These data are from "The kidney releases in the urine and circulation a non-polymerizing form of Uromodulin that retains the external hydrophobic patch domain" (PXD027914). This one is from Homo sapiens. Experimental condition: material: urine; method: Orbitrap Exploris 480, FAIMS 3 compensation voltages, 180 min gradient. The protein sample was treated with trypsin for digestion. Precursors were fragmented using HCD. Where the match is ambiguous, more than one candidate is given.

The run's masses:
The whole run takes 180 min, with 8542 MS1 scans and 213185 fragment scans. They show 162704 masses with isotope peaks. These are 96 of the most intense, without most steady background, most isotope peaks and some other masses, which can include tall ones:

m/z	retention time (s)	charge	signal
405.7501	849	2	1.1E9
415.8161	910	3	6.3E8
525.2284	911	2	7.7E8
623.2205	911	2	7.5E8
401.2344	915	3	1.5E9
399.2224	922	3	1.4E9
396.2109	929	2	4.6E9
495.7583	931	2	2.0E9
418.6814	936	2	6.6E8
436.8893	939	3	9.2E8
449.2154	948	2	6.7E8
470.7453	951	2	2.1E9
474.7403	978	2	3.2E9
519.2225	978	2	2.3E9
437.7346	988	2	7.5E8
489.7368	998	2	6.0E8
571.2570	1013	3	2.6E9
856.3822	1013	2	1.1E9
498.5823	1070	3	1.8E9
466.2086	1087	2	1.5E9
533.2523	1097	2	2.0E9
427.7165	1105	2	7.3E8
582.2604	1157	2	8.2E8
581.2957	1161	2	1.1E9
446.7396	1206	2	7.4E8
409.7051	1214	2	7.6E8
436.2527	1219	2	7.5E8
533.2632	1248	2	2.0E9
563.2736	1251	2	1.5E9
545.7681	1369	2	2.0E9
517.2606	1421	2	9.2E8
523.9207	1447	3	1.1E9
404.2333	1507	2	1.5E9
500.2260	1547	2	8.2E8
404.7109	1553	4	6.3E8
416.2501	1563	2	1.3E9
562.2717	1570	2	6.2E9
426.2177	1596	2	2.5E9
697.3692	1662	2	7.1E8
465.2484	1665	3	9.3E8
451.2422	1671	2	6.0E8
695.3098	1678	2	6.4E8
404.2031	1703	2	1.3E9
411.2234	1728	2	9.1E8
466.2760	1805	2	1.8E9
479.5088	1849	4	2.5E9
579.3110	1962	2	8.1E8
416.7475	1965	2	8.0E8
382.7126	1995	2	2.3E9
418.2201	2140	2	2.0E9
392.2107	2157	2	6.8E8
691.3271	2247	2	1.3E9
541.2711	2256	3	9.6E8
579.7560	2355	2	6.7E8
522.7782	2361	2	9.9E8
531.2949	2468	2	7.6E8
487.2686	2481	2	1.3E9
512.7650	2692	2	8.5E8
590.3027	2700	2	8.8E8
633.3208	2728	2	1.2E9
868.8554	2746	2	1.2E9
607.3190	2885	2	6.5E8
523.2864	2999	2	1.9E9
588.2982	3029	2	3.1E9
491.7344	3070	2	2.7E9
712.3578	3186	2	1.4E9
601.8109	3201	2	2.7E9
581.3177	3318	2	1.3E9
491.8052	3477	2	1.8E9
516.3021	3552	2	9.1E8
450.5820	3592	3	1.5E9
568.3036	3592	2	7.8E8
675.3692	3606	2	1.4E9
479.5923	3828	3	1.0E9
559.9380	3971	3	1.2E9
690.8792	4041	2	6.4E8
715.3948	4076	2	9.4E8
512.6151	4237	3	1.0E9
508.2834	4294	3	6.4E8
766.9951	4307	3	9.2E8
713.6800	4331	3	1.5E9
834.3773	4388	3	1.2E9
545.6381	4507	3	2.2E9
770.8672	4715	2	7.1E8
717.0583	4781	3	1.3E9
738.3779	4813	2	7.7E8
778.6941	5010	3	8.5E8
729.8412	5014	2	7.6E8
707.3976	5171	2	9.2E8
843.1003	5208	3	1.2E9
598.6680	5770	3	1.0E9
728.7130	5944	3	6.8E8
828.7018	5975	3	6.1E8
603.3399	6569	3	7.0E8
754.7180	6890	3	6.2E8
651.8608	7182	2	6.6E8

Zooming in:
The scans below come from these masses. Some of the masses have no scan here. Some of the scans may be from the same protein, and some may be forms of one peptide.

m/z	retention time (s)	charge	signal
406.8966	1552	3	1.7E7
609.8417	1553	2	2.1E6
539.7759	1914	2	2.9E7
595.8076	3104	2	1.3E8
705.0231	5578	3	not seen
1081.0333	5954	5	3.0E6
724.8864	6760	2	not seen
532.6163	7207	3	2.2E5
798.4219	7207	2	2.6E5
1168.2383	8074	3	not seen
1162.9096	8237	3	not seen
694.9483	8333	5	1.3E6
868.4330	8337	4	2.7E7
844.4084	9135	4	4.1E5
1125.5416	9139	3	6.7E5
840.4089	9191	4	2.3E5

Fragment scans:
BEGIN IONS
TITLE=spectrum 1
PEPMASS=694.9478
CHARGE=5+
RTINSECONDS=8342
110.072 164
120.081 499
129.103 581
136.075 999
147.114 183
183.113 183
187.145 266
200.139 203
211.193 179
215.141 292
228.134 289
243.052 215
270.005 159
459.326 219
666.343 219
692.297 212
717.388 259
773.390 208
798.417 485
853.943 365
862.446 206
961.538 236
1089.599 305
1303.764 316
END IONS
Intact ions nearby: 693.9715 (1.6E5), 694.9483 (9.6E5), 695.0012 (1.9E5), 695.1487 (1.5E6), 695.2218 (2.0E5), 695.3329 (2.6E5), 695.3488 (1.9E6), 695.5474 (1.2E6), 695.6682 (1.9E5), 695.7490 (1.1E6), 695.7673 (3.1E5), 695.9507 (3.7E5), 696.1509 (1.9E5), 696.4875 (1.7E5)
Candidate peptides: {"QVLDNLTMEKSDLEMQYETLQEELMALKK": "fairly confident"}
Peaks accounted for: 147.114 = y1 | 459.326 = y4 | 961.538 = y8 | 1089.599 = y9 | 798.417 = y13++ | 862.446 = y14++ | 228.134 = b2 | 129.103 = y1-H2O | 853.943 = y14-NH3++ | 666.343 = b6-NH3 | 200.139 = a2 | 136.075 = Y immonium

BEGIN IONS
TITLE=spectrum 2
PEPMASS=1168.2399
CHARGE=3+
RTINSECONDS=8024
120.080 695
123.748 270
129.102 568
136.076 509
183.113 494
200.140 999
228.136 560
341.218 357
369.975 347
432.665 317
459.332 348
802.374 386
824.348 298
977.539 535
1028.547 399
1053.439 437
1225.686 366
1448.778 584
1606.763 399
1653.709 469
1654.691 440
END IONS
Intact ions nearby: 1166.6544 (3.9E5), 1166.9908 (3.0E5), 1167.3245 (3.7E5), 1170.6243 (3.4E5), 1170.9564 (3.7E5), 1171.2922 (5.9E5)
Candidate peptides: {"QVLDNLTM[Oxidation]EKSDLEMQYETLQEELM[Oxidation]ALKK": "doubtful", "QVLDNLTMEKSDLEM[Oxidation]QYETLQEELM[Oxidation]ALKK": "doubtful"}
The fragments leave the site open.
Peaks accounted for, assuming the first: 459.332 = y4 | 977.539 = y8 | 1448.778 = y12 | 228.136 = b2 | 341.218 = b3 | 129.102 = y1-H2O | 200.140 = a2 | 136.076 = Y immonium

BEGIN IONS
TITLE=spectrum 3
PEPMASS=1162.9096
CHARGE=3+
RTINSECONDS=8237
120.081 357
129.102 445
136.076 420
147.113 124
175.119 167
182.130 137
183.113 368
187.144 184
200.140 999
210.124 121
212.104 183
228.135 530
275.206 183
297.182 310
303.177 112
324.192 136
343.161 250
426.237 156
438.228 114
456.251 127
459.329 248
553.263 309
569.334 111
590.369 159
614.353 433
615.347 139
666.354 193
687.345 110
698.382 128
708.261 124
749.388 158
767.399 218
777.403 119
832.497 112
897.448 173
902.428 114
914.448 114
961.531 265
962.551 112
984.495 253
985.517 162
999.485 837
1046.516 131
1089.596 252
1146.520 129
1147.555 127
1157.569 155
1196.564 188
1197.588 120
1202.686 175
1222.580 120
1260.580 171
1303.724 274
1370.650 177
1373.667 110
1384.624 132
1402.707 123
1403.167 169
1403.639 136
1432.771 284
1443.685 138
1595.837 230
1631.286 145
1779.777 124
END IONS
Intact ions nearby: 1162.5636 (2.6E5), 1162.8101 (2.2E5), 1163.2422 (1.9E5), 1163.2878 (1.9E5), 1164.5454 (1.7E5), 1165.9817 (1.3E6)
Compared with scan 1, this peptide measures about 16.00 Da heavier. The peaks in common include that scan's b2, y1, y4, y8 and y9.
Candidate peptides: {"QVLDNLTMEKSDLEM[Oxidation]QYETLQEELMALKK": "leaning", "QVLDNLTM[Oxidation]EKSDLEMQYETLQEELMALKK": "doubtful"}
The fragments leave the site open.
Peaks accounted for, assuming the first: 147.113 = y1 | 275.206 = y2 | 459.329 = y4 | 590.369 = y5 | 832.497 = y7 | 961.531 = y8 | 1089.596 = y9 | 1202.686 = y10 | 1303.724 = y11 | 1432.771 = y12 | 1595.837 = y13 | 228.135 = b2 | 129.102 = y1-H2O | 210.124 = b2-H2O | 324.192 = b3-NH3 | 553.263 = b5-NH3 | 767.399 = b7-NH3 | 897.448 = b8-H2O | 200.140 = a2 | 343.161 = LDN internal | 136.076 = Y immonium

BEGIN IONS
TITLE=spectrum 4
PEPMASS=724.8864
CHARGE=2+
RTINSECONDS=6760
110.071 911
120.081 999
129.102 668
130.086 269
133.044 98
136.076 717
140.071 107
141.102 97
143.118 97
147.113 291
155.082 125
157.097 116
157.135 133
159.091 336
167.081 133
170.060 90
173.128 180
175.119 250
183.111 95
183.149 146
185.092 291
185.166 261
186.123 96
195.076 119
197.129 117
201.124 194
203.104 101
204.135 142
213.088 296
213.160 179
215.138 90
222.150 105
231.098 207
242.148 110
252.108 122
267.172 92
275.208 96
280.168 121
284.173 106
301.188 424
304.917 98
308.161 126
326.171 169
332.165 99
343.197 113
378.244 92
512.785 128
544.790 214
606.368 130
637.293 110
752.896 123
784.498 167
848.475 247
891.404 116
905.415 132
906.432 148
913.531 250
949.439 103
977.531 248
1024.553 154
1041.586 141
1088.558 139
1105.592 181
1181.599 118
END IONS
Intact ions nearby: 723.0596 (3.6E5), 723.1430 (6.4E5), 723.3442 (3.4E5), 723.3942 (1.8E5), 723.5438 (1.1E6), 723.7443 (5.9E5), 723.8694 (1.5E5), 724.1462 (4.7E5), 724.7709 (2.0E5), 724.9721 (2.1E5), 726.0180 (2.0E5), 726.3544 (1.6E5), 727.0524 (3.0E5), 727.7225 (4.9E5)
Candidate peptides: {"ETLQEELM[Oxidation]ALKK": "confident"}
Peaks accounted for: 147.113 = y1 | 275.208 = y2 | 606.368 = y5 | 977.531 = y8 | 1105.592 = y9 | 231.098 = b2 | 129.102 = y1-H2O | 130.086 = y1-NH3 | 784.498 = y7-CH4SO | 913.531 = y8-CH4SO | 1088.558 = y9-NH3 | 544.790 = y9-NH3++ | 213.088 = b2-H2O | 326.171 = b3-H2O | 203.104 = a2 | 332.165 = LM[Oxidation]A internal | 343.197 = TLQ internal

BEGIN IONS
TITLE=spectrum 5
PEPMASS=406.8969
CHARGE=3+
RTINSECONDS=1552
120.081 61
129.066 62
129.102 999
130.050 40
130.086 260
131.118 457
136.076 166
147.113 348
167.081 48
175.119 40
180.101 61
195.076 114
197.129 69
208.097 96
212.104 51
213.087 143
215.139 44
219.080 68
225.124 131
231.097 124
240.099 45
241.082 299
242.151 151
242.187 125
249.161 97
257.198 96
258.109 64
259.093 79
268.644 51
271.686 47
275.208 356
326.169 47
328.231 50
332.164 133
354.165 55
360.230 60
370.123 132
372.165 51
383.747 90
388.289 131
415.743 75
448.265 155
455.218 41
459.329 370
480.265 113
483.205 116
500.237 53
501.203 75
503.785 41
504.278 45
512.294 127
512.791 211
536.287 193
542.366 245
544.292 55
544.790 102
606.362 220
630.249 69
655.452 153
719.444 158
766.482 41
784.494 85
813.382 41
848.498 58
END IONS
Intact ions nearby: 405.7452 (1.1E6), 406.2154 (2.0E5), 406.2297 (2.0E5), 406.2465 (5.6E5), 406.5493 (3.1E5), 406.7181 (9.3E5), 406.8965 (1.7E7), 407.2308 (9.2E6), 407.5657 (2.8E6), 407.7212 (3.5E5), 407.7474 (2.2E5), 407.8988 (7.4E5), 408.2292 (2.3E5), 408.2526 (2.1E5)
Against scan 4, this peptide measures about 230.09 Da lighter. The peaks in common include scan 4's y1, y2 and y5.
Candidate peptides: {"LQEELM[Oxidation]ALKK": "confident"}
Peaks accounted for: 147.113 = y1 | 275.208 = y2 | 388.289 = y3 | 459.329 = y4 | 606.362 = y5 | 719.444 = y6 | 360.230 = y6++ | 848.498 = y7 | 242.151 = b2 | 500.237 = b4 | 129.102 = y1-H2O | 130.086 = y1-NH3 | 257.198 = y2-H2O | 542.366 = y5-CH4SO | 655.452 = y6-CH4SO | 328.231 = y6-CH4SO++ | 784.494 = y7-CH4SO | 415.743 = y7-H2O++ | 480.265 = y8-H2O++ | 544.292 = y9-H2O++ | 544.790 = y9-NH3++ | 225.124 = b2-NH3 | 354.165 = b3-NH3 | 483.205 = b4-NH3 | 813.382 = b7-H2O | 332.164 = LM[Oxidation]A internal

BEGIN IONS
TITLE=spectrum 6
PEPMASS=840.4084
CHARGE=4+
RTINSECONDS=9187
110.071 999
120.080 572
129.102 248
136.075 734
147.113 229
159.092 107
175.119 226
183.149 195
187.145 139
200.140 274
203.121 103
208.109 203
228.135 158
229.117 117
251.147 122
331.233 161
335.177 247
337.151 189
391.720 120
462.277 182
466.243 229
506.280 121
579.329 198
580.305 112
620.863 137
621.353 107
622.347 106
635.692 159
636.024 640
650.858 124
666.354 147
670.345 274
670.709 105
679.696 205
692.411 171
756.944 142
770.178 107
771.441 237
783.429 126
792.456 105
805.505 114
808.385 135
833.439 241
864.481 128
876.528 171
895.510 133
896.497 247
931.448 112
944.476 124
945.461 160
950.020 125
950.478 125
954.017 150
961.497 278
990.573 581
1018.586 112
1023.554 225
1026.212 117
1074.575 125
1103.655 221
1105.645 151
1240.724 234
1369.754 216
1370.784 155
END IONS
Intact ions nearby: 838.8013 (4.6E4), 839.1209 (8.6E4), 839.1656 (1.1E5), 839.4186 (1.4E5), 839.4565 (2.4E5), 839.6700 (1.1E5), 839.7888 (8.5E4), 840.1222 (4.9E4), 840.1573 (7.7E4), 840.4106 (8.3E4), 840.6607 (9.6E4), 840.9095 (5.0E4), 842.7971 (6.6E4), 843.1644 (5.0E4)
Candidate peptides: {"QVLDNLTM[Oxidation]EKSDLEMQYETLQEELMALK": "leaning", "QVLDNLTMEKSDLEM[Oxidation]QYETLQEELMALK": "doubtful"}
The fragments leave the site open.
Peaks accounted for, assuming the first: 147.113 = y1 | 331.233 = y3 | 462.277 = y4 | 833.439 = y7 | 961.497 = y8 | 1074.575 = y9 | 228.135 = b2 | 931.448 = b8 | 129.102 = y1-H2O | 944.476 = y8-NH3 | 666.354 = b6-NH3 | 808.385 = b14-NH3++ | 200.140 = a2 | 136.075 = Y immonium

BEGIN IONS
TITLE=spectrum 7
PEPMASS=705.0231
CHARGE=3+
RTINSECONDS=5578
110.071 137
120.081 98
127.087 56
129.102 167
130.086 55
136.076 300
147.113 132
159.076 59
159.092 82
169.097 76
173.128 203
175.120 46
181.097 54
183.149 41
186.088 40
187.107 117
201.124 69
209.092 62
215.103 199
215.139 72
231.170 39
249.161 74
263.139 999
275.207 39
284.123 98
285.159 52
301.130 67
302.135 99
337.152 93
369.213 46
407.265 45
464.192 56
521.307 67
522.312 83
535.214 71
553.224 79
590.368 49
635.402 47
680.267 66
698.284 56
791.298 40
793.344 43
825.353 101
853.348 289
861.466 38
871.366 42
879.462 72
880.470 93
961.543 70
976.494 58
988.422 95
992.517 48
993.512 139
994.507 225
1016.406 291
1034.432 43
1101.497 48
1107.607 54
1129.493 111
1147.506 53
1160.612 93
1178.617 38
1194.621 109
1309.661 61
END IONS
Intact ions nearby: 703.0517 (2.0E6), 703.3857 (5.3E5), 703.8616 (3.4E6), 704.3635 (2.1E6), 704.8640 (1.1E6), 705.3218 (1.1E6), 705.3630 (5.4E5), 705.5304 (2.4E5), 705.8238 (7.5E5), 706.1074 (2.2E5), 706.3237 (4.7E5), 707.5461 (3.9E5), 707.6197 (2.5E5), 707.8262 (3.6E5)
Candidate peptides: {"LEM[Oxidation]QYETLQEELMALKK": "leaning"}
Peaks accounted for: 147.113 = y1 | 275.207 = y2 | 590.368 = y5 | 961.543 = y8 | 129.102 = y1-H2O | 130.086 = y1-NH3 | 215.139 = a2 | 136.076 = Y immonium

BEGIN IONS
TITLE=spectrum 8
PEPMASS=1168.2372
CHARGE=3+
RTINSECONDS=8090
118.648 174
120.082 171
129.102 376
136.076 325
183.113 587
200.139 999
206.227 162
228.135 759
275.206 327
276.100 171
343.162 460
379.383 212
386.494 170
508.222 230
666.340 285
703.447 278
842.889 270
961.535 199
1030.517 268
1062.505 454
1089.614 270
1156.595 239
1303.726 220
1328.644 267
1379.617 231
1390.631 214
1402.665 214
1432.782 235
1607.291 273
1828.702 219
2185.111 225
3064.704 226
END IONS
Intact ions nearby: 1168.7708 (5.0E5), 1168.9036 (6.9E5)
Against scan 1, this peptide measures about 31.99 Da heavier. Recurring here: that scan's b2, y8 and y9.
Candidate peptides: {"QVLDNLTM[Oxidation]EKSDLEM[Oxidation]QYETLQEELMALKK": "fairly confident"}
Peaks accounted for: 275.206 = y2 | 703.447 = y6 | 961.535 = y8 | 1089.614 = y9 | 1303.726 = y11 | 1432.782 = y12 | 228.135 = b2 | 1390.631 = b12 | 129.102 = y1-H2O | 666.340 = b6-NH3 | 200.139 = a2 | 276.100 = M[Oxidation]Q internal | 343.162 = LDN internal | 136.076 = Y immonium

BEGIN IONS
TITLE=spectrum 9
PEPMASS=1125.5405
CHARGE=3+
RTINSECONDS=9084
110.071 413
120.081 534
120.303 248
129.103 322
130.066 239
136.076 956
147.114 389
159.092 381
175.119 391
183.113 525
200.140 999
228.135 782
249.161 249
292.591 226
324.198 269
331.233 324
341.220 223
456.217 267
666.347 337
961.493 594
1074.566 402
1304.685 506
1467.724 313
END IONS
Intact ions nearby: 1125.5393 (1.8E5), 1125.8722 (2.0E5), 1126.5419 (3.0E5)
Against scan 8, this peptide measures about 128.09 Da lighter. The peaks in common include scan 8's b2. Moved by the same mass: scan 8's y2 to 147.114 (y1 here), y12 to 1304.685 (y11 here).
Candidate peptides: {"QVLDNLTM[Oxidation]EKSDLEM[Oxidation]QYETLQEELMALK": "fairly confident"}
Peaks accounted for: 147.114 = y1 | 331.233 = y3 | 961.493 = y8 | 1074.566 = y9 | 1304.685 = y11 | 1467.724 = y12 | 228.135 = b2 | 341.220 = b3 | 129.103 = y1-H2O | 324.198 = b3-NH3 | 666.347 = b6-NH3 | 200.140 = a2 | 136.076 = Y immonium

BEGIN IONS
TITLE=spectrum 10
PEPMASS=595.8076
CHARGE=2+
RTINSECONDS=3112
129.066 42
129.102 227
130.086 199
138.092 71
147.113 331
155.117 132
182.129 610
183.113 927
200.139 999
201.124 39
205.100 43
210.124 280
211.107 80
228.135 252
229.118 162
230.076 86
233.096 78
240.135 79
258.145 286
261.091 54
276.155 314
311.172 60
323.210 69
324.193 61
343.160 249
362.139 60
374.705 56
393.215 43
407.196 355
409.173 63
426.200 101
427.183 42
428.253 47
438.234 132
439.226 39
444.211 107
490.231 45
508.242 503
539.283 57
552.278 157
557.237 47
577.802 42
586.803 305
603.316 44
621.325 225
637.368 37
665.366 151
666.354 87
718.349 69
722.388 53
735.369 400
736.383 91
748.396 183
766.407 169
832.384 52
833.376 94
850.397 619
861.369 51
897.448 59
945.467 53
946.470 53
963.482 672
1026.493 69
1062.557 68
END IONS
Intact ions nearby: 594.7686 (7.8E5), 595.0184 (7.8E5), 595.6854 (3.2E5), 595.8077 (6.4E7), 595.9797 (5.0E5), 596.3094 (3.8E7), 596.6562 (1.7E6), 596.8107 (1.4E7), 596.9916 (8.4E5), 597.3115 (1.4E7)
Candidate peptides: {"QVLDNLTMEK": "confident"}
Peaks accounted for: 147.113 = y1 | 276.155 = y2 | 407.196 = y3 | 508.242 = y4 | 621.325 = y5 | 735.369 = y6 | 850.397 = y7 | 963.482 = y8 | 1062.557 = y9 | 228.135 = b2 | 129.102 = y1-H2O | 130.086 = y1-NH3 | 258.145 = y2-H2O | 490.231 = y4-H2O | 603.316 = y5-H2O | 718.349 = y6-NH3 | 832.384 = y7-H2O | 833.376 = y7-NH3 | 945.467 = y8-H2O | 210.124 = b2-H2O | 211.107 = b2-NH3 | 323.210 = b3-H2O | 324.193 = b3-NH3 | 438.234 = b4-H2O | 552.278 = b5-H2O | 665.366 = b6-H2O | 766.407 = b7-H2O | 897.448 = b8-H2O | 1026.493 = b9-H2O | 200.139 = a2 | 586.803 = prec-H2O++ | 201.124 = LD-CO internal | 205.100 = TM-CO internal | 229.118 = LD internal | 230.076 = DN internal | 233.096 = TM internal | 261.091 = ME internal | 343.160 = LDN internal | 362.139 = TME internal | 444.211 = DNLT internal | 946.470 = y8-H2O 13C

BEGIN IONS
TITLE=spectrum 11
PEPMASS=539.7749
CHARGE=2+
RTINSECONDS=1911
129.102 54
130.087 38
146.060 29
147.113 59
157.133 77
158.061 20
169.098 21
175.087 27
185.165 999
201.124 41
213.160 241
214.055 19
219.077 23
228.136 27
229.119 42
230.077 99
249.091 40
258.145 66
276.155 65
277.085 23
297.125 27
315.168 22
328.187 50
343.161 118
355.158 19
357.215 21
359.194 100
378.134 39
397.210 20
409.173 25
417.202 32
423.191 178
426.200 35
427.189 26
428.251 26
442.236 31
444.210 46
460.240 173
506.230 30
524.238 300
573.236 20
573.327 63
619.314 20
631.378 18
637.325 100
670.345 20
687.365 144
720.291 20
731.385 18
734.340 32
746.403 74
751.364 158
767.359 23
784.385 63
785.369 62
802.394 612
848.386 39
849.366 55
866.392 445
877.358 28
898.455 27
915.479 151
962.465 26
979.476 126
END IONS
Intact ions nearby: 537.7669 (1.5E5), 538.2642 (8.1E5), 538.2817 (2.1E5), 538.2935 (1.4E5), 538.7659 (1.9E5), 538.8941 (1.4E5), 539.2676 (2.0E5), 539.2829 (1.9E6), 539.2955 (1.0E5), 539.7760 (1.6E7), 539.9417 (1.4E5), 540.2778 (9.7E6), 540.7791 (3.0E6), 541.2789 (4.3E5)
Candidate peptides: {"VLDNLTM[Oxidation]EK": "confident"}
Peaks accounted for: 147.113 = y1 | 276.155 = y2 | 423.191 = y3 | 524.238 = y4 | 637.325 = y5 | 751.364 = y6 | 866.392 = y7 | 979.476 = y8 | 213.160 = b2 | 328.187 = b3 | 129.102 = y1-H2O | 130.087 = y1-NH3 | 258.145 = y2-H2O | 359.194 = y3-CH4SO | 460.240 = y4-CH4SO | 506.230 = y4-H2O | 573.327 = y5-CH4SO | 619.314 = y5-H2O | 687.365 = y6-CH4SO | 734.340 = y6-NH3 | 802.394 = y7-CH4SO | 848.386 = y7-H2O | 849.366 = y7-NH3 | 915.479 = y8-CH4SO | 185.165 = a2 | 201.124 = LD-CO internal | 228.136 = NL internal | 229.119 = LD internal | 230.077 = DN internal | 249.091 = TM[Oxidation] internal | 277.085 = M[Oxidation]E internal | 343.161 = LDN internal | 378.134 = TM[Oxidation]E internal | 444.210 = DNLT internal

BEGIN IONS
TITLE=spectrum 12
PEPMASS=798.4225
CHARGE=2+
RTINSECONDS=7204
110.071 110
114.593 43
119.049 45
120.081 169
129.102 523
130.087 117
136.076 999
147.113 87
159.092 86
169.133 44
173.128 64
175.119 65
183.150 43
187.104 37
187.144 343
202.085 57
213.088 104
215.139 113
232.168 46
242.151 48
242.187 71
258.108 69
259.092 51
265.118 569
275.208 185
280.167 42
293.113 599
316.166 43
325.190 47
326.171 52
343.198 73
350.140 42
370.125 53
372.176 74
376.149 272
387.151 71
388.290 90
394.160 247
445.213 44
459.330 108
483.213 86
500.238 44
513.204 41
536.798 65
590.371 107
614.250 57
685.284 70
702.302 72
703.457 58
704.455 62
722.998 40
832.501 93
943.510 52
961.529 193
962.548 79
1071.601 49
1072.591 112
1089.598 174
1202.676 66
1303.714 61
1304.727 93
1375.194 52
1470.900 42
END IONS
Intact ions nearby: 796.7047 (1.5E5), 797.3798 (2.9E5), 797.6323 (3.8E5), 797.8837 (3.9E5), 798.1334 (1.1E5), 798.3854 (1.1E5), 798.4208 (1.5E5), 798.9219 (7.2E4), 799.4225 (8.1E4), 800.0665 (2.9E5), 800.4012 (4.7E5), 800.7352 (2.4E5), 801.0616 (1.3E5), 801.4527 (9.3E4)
Relative to scan 1, this peptide measures about 1874.87 Da lighter. Shared peaks include scan 1's y1, y4, y8 and y9.
Candidate peptides: {"YETLQEELMALKK": "confident"}
Peaks accounted for: 147.113 = y1 | 275.208 = y2 | 388.290 = y3 | 459.330 = y4 | 590.371 = y5 | 703.457 = y6 | 832.501 = y7 | 961.529 = y8 | 1089.598 = y9 | 1202.676 = y10 | 1303.714 = y11 | 293.113 = b2 | 394.160 = b3 | 129.102 = y1-H2O | 130.087 = y1-NH3 | 943.510 = y8-H2O | 1071.601 = y9-H2O | 1072.591 = y9-NH3 | 536.798 = y9-NH3++ | 376.149 = b3-H2O | 265.118 = a2 | 187.144 = TL-CO internal | 215.139 = TL internal | 242.151 = LQ internal | 242.187 = LK internal | 258.108 = QE internal | 259.092 = EE internal | 343.198 = TLQ internal | 372.176 = EEL internal | 387.151 = QEE internal | 445.213 = ELMA internal | 500.238 = LQEE internal | 136.076 = Y immonium | 1304.727 = y11 13C

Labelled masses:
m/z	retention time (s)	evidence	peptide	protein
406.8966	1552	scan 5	LQEELM[Oxidation]ALKK	KRT9 (or a close relative), a contaminant
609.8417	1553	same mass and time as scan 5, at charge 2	LQEELM[Oxidation]ALKK	KRT9 (or a close relative), a contaminant
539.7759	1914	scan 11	VLDNLTM[Oxidation]EK	KRT9 (or a close relative), a contaminant
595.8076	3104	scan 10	QVLDNLTMEK	KRT9 (or a close relative), a contaminant
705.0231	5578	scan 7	LEM[Oxidation]QYETLQEELMALKK (uncertain)	KRT9 (or a close relative), a contaminant, if the peptide is right
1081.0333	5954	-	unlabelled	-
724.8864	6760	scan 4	ETLQEELM[Oxidation]ALKK	KRT9 (or a close relative), a contaminant
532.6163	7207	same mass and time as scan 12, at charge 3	YETLQEELMALKK	KRT9 (or a close relative), a contaminant
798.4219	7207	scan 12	YETLQEELMALKK	KRT9 (or a close relative), a contaminant
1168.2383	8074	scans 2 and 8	QVLDNLTM[Oxidation]EKSDLEM[Oxidation]QYETLQEELMALKK	KRT9 (or a close relative), a contaminant
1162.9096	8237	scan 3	QVLDNLTMEKSDLEM[Oxidation]QYETLQEELMALKK (site uncertain)	KRT9 (or a close relative), a contaminant
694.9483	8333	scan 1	QVLDNLTMEKSDLEMQYETLQEELMALKK	KRT9 (or a close relative), a contaminant
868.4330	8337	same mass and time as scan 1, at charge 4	QVLDNLTMEKSDLEMQYETLQEELMALKK	KRT9 (or a close relative), a contaminant
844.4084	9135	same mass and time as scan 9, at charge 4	QVLDNLTM[Oxidation]EKSDLEM[Oxidation]QYETLQEELMALK	KRT9 (or a close relative), a contaminant
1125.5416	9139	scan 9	QVLDNLTM[Oxidation]EKSDLEM[Oxidation]QYETLQEELMALK	KRT9 (or a close relative), a contaminant
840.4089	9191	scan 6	QVLDNLTM[Oxidation]EKSDLEMQYETLQEELMALK (site uncertain)	KRT9 (or a close relative), a contaminant

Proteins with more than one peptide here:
- Scans 1, 3, 4, 5, 6, 8, 9, 10, 11 and 12: 7 peptides of Keratin, type I cytoskeletal 9 (KRT9, P35527), a common contaminant. These scans cover residues 262-290 of its 623 residues. Scans 2 and 7 may belong here too.